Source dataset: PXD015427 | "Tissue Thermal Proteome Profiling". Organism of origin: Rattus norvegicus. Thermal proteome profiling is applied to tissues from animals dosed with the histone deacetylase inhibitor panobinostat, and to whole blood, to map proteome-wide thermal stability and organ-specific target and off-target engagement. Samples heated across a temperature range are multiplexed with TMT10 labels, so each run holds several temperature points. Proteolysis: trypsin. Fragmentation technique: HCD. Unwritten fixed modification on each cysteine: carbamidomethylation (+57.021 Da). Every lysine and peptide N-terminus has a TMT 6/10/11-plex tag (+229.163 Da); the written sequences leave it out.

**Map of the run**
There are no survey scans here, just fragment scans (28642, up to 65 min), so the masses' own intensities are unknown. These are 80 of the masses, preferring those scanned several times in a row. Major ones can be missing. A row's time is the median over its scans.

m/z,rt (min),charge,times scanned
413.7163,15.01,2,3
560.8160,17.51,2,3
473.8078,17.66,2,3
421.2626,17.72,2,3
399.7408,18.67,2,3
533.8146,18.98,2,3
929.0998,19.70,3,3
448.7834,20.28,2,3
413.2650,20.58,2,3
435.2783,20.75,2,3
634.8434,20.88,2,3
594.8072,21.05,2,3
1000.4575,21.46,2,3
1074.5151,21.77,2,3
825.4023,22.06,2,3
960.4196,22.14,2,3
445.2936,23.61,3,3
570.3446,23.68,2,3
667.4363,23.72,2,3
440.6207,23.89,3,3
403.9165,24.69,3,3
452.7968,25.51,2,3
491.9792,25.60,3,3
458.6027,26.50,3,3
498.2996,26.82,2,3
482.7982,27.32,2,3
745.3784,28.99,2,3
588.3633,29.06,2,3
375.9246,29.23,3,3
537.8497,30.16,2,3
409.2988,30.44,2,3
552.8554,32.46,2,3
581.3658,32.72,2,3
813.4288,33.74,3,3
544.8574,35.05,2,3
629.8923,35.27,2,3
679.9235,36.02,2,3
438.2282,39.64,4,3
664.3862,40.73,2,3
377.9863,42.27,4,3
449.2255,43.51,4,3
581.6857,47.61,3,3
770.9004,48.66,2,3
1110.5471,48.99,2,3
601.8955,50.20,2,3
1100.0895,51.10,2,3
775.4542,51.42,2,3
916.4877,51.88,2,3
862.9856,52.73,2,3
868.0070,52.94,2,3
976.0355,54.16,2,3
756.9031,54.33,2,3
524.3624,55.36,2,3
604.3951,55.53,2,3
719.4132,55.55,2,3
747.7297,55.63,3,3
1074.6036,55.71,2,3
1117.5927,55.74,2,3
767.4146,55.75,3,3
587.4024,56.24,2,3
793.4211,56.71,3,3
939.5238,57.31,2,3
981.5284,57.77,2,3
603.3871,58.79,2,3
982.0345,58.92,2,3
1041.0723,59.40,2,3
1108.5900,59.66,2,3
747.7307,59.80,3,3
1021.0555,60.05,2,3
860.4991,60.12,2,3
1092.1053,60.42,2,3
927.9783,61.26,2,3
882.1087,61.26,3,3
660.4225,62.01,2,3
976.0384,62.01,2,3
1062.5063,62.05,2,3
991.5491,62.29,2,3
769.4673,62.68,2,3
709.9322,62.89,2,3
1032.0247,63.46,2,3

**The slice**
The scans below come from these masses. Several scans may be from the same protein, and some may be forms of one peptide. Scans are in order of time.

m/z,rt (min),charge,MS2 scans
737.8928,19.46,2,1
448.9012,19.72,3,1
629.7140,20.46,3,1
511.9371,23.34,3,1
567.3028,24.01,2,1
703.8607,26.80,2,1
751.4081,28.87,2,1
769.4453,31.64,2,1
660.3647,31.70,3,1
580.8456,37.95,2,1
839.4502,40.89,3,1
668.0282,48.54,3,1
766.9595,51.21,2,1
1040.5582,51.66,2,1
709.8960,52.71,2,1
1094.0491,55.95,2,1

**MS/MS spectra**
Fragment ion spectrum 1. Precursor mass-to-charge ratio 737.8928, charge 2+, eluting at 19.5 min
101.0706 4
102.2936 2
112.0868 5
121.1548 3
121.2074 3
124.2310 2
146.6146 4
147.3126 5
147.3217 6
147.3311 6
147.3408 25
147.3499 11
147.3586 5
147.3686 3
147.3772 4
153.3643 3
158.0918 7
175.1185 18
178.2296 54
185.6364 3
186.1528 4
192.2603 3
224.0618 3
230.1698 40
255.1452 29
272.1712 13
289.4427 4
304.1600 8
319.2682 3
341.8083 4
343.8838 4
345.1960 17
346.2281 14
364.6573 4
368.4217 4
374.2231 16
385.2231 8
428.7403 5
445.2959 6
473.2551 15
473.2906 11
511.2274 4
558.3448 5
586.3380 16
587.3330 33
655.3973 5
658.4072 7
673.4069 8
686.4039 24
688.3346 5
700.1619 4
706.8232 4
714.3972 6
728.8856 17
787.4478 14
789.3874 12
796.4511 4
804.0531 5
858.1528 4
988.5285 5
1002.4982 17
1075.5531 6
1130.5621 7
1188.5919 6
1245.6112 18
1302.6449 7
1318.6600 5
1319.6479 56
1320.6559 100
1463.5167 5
Rank 1: GSVNVTSNSQPR (high, 99%)
Source protein: Maestro heat-like repeat-containing protein family member 7 (Mroh7, A2RUW0)
Ions assigned:
immonium Q: 101.0706
immonium R-17: 112.0868
y1-17: 158.0918
y1: 175.1185
cleaved tag: 230.1698
y2-17: 255.1452
y2: 272.1712
a2: 346.2281
b2: 374.2231
a3: 445.2959
b3: 473.2906
b4: 587.3330
a5: 658.4072
b5: 686.4039
y6: 688.3346
p-18^2+: 728.8856
b6: 787.4478
y7: 789.3874
b8: 988.5285
y9: 1002.4982
b9: 1075.5531
y11: 1188.5919

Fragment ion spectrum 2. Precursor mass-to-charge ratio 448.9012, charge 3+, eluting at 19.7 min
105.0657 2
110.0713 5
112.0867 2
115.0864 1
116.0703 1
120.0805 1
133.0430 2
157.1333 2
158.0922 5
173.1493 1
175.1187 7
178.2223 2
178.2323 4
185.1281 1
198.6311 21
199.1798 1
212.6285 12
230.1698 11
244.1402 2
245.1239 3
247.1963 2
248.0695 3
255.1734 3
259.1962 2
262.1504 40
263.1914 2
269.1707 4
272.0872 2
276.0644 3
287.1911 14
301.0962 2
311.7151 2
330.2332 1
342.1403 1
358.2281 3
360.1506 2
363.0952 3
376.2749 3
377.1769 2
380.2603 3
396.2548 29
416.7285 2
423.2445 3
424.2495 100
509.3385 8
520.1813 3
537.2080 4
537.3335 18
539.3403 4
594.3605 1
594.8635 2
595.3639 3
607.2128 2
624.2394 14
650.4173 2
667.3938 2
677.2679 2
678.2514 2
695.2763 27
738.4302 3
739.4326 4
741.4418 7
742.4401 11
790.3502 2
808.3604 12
Rank 1: GHILASCDSR (high, 99%)
Source protein: Spag16 protein (Spag16, B0BMX7)
Ions assigned:
immonium H: 110.0713
immonium R-17: 112.0867
immonium C(cam): 133.0430
internal-LA-28: 157.1333
y1-17: 158.0922
y1: 175.1187
internal-LA: 185.1281
b2^2+: 212.6285
cleaved tag: 230.1698
y2-18: 244.1402
y2-17: 245.1239
internal-SC: 248.0695
a1: 259.1962
y2: 262.1504
b3^2+: 269.1707
internal-CD: 276.0644
b1: 287.1911
y3-17: 360.1506
internal-SCD: 363.0952
y3: 377.1769
a2: 396.2548
b2: 424.2495
a3: 509.3385
y4-17: 520.1813
y4: 537.2080
b3: 537.3335
y5-17: 607.2128
y5: 624.2394
b4: 650.4173
y6-18: 677.2679
y6-17: 678.2514
y6: 695.2763
y7-18: 790.3502
y7: 808.3604

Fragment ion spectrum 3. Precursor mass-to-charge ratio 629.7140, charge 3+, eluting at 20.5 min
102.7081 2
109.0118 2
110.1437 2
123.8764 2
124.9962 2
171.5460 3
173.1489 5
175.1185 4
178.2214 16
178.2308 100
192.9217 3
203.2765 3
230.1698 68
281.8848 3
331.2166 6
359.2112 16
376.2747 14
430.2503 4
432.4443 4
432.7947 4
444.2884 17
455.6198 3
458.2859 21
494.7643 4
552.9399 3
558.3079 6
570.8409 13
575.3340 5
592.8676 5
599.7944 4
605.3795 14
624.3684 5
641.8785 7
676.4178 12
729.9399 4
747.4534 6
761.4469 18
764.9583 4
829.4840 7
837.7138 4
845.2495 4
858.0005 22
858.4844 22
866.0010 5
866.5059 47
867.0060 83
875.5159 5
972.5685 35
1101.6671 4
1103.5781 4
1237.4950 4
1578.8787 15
Rank 1: EAQKPQAATQK (high, 99%)
Source protein: SURP and G-patch domain-containing protein 1 (Sugp1, Q68FU8)
Ions assigned:
cleaved tag: 230.1698
a1: 331.2166
b1: 359.2112
y1: 376.2747
b2: 430.2503
b4^2+: 458.2859
b3: 558.3079
b6^2+: 570.8409
y3: 605.3795
b8^2+: 641.8785
y4: 676.4178
y5: 747.4534
y10^2+: 764.9583
y6-17: 858.4844
y6: 875.5159
y7: 972.5685

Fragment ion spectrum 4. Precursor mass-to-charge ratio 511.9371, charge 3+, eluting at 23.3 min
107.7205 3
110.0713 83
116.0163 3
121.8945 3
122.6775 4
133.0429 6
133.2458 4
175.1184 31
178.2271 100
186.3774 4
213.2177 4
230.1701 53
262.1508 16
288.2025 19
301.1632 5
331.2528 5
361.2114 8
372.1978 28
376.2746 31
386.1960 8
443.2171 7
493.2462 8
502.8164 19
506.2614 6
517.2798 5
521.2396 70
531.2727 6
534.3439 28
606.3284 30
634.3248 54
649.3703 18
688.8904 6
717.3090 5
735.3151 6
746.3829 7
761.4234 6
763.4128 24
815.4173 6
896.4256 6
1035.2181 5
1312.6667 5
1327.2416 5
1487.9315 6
Rank 1: MCIHNDGTK (high, 99%)
Source protein: Volume-regulated anion channel subunit LRRC8C (Lrrc8c, Q498T9)
Ions assigned:
immonium H: 110.0713
immonium C(cam): 133.0429
cleaved tag: 230.1701
b1: 361.2114
y1: 376.2746
b4^2+: 386.1960
b5^2+: 443.2171
a2: 493.2462
p-17^3+: 506.2614
b2: 521.2396
y3: 534.3439
a3: 606.3284
b3: 634.3248
y4: 649.3703
y5-17: 746.3829
y5: 763.4128

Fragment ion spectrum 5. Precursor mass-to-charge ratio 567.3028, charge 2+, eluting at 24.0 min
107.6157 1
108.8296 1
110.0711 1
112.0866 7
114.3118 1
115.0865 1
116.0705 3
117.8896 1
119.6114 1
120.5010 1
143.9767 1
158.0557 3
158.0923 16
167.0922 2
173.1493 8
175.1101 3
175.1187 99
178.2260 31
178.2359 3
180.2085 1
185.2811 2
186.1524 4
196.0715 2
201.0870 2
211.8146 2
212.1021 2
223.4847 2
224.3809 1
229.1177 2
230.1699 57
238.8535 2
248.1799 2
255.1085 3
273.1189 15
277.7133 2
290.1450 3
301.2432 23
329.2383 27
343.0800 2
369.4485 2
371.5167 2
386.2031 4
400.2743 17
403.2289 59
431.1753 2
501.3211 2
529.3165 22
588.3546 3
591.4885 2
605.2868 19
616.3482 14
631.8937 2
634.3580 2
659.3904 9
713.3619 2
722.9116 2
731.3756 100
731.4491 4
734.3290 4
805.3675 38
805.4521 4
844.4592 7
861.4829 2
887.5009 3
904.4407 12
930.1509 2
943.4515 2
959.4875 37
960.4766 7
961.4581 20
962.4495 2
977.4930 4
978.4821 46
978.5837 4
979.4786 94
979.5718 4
Rank 1: VAESDLDR (high, 99%)
Source protein: RCG51066 (Elmod2, A6IYF4)
Ions assigned:
immonium R-17: 112.0866
y1-17: 158.0923
y1: 175.1187
internal-AE: 201.0870
internal-DL: 229.1177
cleaved tag: 230.1699
y2-17: 273.1189
y2: 290.1450
a1: 301.2432
b1: 329.2383
y3-17: 386.2031
b2: 400.2743
y3: 403.2289
internal-SDLD: 431.1753
a3: 501.3211
b3: 529.3165
a4: 588.3546
y5: 605.2868
b4: 616.3482
b5-18: 713.3619
b5: 731.3756
y6: 734.3290
y7: 805.3675
b6: 844.4592
b7: 959.4875

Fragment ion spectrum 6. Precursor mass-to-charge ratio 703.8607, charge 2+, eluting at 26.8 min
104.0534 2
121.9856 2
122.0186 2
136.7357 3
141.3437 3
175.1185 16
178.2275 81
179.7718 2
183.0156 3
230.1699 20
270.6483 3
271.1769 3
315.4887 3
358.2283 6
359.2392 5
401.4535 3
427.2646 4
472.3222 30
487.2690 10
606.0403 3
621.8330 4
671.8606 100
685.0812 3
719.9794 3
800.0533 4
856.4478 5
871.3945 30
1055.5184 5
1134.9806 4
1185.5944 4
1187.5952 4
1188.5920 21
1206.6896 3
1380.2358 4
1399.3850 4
Rank 1: QEEGM(+15.99)DIAIR (medium, 80%)
Source protein: PABIR family member 3 (Pabir3, D3ZNP4), if the peptide is right
Ions assigned:
immonium M: 104.0534
y1: 175.1185
cleaved tag: 230.1699
y2-17: 271.1769
b1: 358.2283
y3: 359.2392
y4: 472.3222
b2: 487.2690
p-64^2+: 671.8606
y8-64: 856.4478
b6-64: 871.3945
b8-64: 1055.5184

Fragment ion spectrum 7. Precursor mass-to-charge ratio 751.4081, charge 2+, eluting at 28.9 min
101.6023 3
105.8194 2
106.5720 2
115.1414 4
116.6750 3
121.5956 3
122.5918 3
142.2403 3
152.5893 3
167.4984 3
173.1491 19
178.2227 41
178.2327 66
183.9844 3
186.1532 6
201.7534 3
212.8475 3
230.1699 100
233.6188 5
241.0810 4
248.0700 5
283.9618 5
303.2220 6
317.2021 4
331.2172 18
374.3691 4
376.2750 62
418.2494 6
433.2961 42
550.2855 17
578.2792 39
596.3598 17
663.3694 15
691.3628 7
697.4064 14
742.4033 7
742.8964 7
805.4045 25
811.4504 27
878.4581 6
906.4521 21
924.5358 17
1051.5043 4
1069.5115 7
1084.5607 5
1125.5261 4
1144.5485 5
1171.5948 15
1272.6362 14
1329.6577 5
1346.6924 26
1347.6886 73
Rank 1: TSCINTYGK (high, 99%)
Source protein: Maestro heat-like repeat-containing protein family member 7 (Mroh7, A2RUW0)
Ions assigned:
cleaved tag: 230.1699
internal-SC: 248.0700
a1: 303.2220
b1: 331.2172
y1: 376.2750
b2: 418.2494
y2: 433.2961
a3: 550.2855
b3: 578.2792
y3: 596.3598
a4: 663.3694
b4: 691.3628
y4: 697.4064
p-18^2+: 742.4033
p-17^2+: 742.8964
b5: 805.4045
y5: 811.4504
a6: 878.4581
b6: 906.4521
y6: 924.5358
b7-18: 1051.5043
b7: 1069.5115
y7: 1084.5607
y8: 1171.5948

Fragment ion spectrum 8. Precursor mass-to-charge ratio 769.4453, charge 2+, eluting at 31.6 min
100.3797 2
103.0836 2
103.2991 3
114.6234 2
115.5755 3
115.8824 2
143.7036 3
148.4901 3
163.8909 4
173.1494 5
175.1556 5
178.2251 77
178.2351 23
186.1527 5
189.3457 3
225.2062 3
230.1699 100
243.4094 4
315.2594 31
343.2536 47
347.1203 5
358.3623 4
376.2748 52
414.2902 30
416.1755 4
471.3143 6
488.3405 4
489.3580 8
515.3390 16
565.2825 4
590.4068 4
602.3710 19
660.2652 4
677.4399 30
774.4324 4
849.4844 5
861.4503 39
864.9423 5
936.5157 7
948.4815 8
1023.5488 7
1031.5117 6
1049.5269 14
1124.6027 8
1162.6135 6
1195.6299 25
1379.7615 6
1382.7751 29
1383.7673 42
Rank 1: LATSSGDSTIK (high, 99%)
Source protein: Spag16 protein (Spag16, B0BMX7)
Ions assigned:
cleaved tag: 230.1699
a1: 315.2594
b1: 343.2536
internal-SSGD: 347.1203
y1: 376.2748
b2: 414.2902
y2: 489.3580
b3: 515.3390
y3: 590.4068
b4: 602.3710
y4: 677.4399
y6: 849.4844
b7: 861.4503
y7: 936.5157
b8: 948.4815
y8: 1023.5488
b9-18: 1031.5117
b9: 1049.5269
y9: 1124.6027
b10: 1162.6135
y10: 1195.6299

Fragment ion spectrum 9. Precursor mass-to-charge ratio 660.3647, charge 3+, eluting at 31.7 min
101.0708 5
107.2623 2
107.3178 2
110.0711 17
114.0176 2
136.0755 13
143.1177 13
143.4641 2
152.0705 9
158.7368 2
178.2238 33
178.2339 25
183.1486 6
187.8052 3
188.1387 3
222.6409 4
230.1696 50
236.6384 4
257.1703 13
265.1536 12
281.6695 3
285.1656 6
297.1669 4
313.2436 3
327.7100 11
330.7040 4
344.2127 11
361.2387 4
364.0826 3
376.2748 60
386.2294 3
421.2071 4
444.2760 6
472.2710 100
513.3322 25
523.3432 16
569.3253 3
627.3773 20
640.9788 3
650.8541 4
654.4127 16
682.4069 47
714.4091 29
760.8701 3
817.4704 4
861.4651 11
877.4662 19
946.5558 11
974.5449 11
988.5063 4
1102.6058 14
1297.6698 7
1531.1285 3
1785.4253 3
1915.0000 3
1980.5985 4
Rank 1: none found

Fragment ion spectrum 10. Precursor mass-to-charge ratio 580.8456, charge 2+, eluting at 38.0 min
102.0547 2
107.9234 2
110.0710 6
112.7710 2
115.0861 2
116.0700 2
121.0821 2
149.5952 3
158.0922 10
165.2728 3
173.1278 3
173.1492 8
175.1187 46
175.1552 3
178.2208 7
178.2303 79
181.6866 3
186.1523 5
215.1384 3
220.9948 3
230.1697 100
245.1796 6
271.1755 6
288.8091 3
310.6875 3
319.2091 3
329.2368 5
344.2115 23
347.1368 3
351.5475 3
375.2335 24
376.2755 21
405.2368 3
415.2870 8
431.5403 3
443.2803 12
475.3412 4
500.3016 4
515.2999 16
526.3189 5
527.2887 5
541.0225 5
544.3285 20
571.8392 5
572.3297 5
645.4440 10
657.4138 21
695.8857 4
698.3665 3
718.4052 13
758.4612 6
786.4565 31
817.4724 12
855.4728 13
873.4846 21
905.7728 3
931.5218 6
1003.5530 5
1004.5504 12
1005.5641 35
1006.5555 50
Rank 1: NVTLESLR (high, 99%)
Source protein: Volume-regulated anion channel subunit LRRC8C (Lrrc8c, Q498T9)
Ions assigned:
immonium E: 102.0547
y1-17: 158.0922
y1: 175.1187
cleaved tag: 230.1697
y2-17: 271.1755
b1: 344.2115
y3: 375.2335
a2: 415.2870
b2: 443.2803
b3-18: 526.3189
b3: 544.3285
p-18^2+: 571.8392
p-17^2+: 572.3297
b4: 657.4138
y6: 718.4052
a5: 758.4612
b5: 786.4565
y7: 817.4724
b6-18: 855.4728
b6: 873.4846

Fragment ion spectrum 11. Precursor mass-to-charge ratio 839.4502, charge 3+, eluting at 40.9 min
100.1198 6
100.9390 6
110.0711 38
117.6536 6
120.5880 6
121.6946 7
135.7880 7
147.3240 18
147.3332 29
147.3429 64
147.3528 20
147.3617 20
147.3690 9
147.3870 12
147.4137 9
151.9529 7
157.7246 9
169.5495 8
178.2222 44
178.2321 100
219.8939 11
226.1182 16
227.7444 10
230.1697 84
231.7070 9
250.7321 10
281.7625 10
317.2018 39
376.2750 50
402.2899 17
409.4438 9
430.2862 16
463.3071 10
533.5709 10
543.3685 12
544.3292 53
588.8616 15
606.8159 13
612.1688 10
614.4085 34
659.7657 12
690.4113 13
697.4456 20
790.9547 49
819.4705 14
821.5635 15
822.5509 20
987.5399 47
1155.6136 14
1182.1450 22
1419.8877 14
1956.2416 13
Rank 1: SILAM(+15.99)HAQDPQM(+15.99)LDQLSK (fairly high, 90%)
Source protein: Ldb1 protein (Ldb1, B2RYF3)
Ions assigned:
immonium H: 110.0711
cleaved tag: 230.1697
b1: 317.2018
y1: 376.2750
a2: 402.2899
b2: 430.2862
y2: 463.3071
b3: 543.3685
b9^2+: 606.8159
b4: 614.4085
b5-64: 697.4456
y5: 819.4705

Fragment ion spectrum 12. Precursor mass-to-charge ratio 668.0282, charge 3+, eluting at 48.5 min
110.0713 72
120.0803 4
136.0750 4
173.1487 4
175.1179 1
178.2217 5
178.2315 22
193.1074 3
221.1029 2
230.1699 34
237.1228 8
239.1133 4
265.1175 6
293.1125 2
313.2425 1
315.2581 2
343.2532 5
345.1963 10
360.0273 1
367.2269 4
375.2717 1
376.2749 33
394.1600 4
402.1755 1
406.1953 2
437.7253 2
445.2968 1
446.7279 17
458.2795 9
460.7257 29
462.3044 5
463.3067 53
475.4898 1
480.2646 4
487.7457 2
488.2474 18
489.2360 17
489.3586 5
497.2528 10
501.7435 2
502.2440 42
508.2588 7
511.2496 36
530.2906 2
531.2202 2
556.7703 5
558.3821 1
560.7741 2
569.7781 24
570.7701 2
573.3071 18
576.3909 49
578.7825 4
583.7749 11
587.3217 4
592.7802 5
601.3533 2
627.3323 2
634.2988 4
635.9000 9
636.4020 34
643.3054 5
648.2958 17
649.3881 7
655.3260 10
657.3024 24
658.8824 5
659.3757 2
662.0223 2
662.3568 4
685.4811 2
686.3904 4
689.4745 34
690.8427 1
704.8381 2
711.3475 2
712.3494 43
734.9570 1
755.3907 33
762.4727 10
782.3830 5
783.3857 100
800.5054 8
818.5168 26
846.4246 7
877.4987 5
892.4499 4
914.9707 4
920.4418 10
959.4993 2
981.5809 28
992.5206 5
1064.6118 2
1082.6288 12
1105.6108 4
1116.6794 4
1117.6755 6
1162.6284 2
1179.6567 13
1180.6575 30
Rank 1: DYFGAHTYELLSK (high, 99%)
Source protein: 6-phosphogluconate dehydrogenase, decarboxylating (Pgd, P85968)
Ions assigned:
immonium H: 110.0713
immonium F: 120.0803
immonium Y: 136.0750
internal-HT-18: 221.1029
cleaved tag: 230.1699
internal-TY-28: 237.1228
internal-HT: 239.1133
internal-TY: 265.1175
internal-YE: 293.1125
b1: 345.1963
y1: 376.2749
internal-TYE: 394.1600
internal-HTY: 402.1755
internal-YEL: 406.1953
y2-18: 445.2968
b6^2+: 460.7257
y2: 463.3067
a2: 480.2646
b7-18^2+: 502.2440
b2: 508.2588
b7^2+: 511.2496
internal-HTYE: 531.2202
y3-18: 558.3821
y3: 576.3909
b8-18^2+: 583.7749
b8^2+: 592.7802
a3: 627.3323
b9-18^2+: 648.2958
b3: 655.3260
b9^2+: 657.3024
p-18^3+: 662.0223
p-17^3+: 662.3568
y4: 689.4745
b10-18^2+: 704.8381
b4: 712.3494
a5: 755.3907
b5: 783.3857
y5-18: 800.5054
y5: 818.5168
a6: 892.4499
b6: 920.4418
y6: 981.5809
y7-18: 1064.6118
y7: 1082.6288

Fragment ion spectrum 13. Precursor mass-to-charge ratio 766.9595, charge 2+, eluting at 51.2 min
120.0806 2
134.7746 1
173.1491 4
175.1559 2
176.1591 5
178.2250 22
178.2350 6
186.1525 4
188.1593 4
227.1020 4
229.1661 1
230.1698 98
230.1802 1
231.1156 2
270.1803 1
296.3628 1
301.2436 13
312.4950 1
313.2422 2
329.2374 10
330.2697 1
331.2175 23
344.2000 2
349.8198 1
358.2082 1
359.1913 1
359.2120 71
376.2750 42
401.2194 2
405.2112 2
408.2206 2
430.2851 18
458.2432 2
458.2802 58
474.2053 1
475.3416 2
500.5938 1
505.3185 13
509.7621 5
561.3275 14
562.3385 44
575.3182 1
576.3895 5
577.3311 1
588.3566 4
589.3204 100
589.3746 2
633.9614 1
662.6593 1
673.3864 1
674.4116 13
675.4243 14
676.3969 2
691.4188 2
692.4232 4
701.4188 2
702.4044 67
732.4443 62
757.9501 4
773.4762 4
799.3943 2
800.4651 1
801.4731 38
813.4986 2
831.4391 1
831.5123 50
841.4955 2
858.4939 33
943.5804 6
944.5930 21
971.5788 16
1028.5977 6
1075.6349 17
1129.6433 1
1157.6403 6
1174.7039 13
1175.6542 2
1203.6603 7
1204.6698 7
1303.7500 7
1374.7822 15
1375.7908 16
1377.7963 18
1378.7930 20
Rank 1: EVMIVGIGEK (high, 99%)
Source protein: ATP synthase F(1) complex subunit gamma, mitochondrial (Atp5f1c, P35435)
Ions assigned:
cleaved tag: 230.1698
internal-VM: 231.1156
internal-IVG: 270.1803
a1: 331.2175
internal-VMI: 344.2000
y5-17^2+: 358.2082
b1: 359.2120
y1: 376.2750
internal-MIVG: 401.2194
a2: 430.2851
b2: 458.2802
y2: 505.3185
a3: 561.3275
y3: 562.3385
b3: 589.3204
a4: 674.4116
y4: 675.4243
b4: 702.4044
y5: 732.4443
p-18^2+: 757.9501
a5: 773.4762
b5: 801.4731
y6-18: 813.4986
y6: 831.5123
b6: 858.4939
a7: 943.5804
y7: 944.5930
b7: 971.5788
b8: 1028.5977
y8: 1075.6349
a9: 1129.6433
b9: 1157.6403
y9: 1174.7039

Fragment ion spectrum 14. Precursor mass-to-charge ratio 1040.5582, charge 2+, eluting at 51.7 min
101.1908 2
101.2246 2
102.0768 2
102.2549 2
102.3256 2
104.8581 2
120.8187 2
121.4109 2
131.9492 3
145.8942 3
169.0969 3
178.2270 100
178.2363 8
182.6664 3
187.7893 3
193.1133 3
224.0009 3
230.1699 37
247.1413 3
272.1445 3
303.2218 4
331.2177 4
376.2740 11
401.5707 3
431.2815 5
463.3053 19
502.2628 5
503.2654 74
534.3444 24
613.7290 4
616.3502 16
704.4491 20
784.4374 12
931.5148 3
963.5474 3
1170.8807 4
Rank 1: TGDLPAFGECVGIASK (high, 99%)
Source protein: Talin 2 (Tln2, A0A8I5Y6H9)
Ions assigned:
internal-PA: 169.0969
cleaved tag: 230.1699
a1: 303.2218
b1: 331.2177
y1: 376.2740
y2: 463.3053
b3: 503.2654
y3: 534.3444
b4: 616.3502
y5: 704.4491
b6: 784.4374
b7: 931.5148
y7: 963.5474

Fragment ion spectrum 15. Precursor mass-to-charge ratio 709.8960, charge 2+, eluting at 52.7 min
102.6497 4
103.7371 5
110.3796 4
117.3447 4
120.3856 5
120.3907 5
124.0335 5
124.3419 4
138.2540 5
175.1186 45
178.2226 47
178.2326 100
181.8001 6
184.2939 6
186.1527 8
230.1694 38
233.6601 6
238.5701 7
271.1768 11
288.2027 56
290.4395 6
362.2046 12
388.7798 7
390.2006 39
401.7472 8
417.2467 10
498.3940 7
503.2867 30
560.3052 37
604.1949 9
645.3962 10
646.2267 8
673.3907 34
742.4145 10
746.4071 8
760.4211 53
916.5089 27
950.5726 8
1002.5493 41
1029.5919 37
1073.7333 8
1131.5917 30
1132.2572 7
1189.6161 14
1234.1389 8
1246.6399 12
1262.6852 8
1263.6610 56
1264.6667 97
Rank 1: CLGISLEELR (high, 99%)
Source protein: N-acetylgalactosamine kinase (Galk2, Q5XIG6)
Ions assigned:
y1: 175.1186
cleaved tag: 230.1694
y2-17: 271.1768
y2: 288.2027
a1: 362.2046
b1: 390.2006
y3: 417.2467
b2: 503.2867
b3: 560.3052
a4: 645.3962
b4: 673.3907
b5-18: 742.4145
y6: 746.4071
b5: 760.4211
y8: 916.5089
b7: 1002.5493
y9: 1029.5919
b8: 1131.5917

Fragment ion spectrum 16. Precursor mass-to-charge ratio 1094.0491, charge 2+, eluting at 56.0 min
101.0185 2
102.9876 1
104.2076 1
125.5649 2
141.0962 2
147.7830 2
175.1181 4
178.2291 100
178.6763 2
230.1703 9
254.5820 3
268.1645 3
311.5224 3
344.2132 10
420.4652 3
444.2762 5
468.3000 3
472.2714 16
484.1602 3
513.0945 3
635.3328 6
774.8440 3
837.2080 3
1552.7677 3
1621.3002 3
Rank 1: NQYPGLYAQLQEFACR (medium, 75%)
Source protein: Alpha-mannosidase 2C1 (Man2c1, P21139), if the peptide is right
Ions assigned:
y1: 175.1181
cleaved tag: 230.1703
internal-PGL: 268.1645
b1: 344.2132
a2: 444.2762
b2: 472.2714
b3: 635.3328
y13: 1552.7677

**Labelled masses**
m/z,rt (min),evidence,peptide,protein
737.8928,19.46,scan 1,GSVNVTSNSQPR,Mroh7
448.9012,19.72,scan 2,GHILASCDSR,Spag16
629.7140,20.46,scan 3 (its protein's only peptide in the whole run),EAQKPQAATQK,Sugp1 (rests on one peptide)
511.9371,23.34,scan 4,MCIHNDGTK,Lrrc8c
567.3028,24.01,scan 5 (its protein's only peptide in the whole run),VAESDLDR,Elmod2 (rests on one peptide)
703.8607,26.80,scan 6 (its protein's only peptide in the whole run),QEEGM(+15.99)DIAIR (uncertain),"Pabir3, if the peptide is right (rests on one peptide)"
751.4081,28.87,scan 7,TSCINTYGK,Mroh7
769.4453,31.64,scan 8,LATSSGDSTIK,Spag16
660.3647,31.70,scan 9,unassigned,-
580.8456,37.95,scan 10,NVTLESLR,Lrrc8c
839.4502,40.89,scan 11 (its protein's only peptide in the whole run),SILAM(+15.99)HAQDPQM(+15.99)LDQLSK,Ldb1 (rests on one peptide)
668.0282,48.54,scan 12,DYFGAHTYELLSK,Pgd
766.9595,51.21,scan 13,EVMIVGIGEK,Atp5f1c
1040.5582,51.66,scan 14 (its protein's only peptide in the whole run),TGDLPAFGECVGIASK,Tln2 (rests on one peptide)
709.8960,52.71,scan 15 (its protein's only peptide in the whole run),CLGISLEELR,Galk2 (rests on one peptide)
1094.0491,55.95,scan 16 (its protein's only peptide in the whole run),NQYPGLYAQLQEFACR (uncertain),"Man2c1, if the peptide is right (rests on one peptide)"

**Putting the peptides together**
- Scans 1 and 7: 2 peptides of Maestro heat-like repeat-containing protein family member 7 (Mroh7, A2RUW0). These scans cover residues 252-263 and 1057-1065 of its 1122 residues.
- Scans 2 and 8: 2 peptides of Spag16 protein (Spag16, B0BMX7). These scans cover residues 88-98 and 211-220 of its 310 residues.
- Scans 4 and 10: 2 peptides of Volume-regulated anion channel subunit LRRC8C (Lrrc8c, Q498T9). These scans cover residues 532-539 and 570-578 of its 803 residues.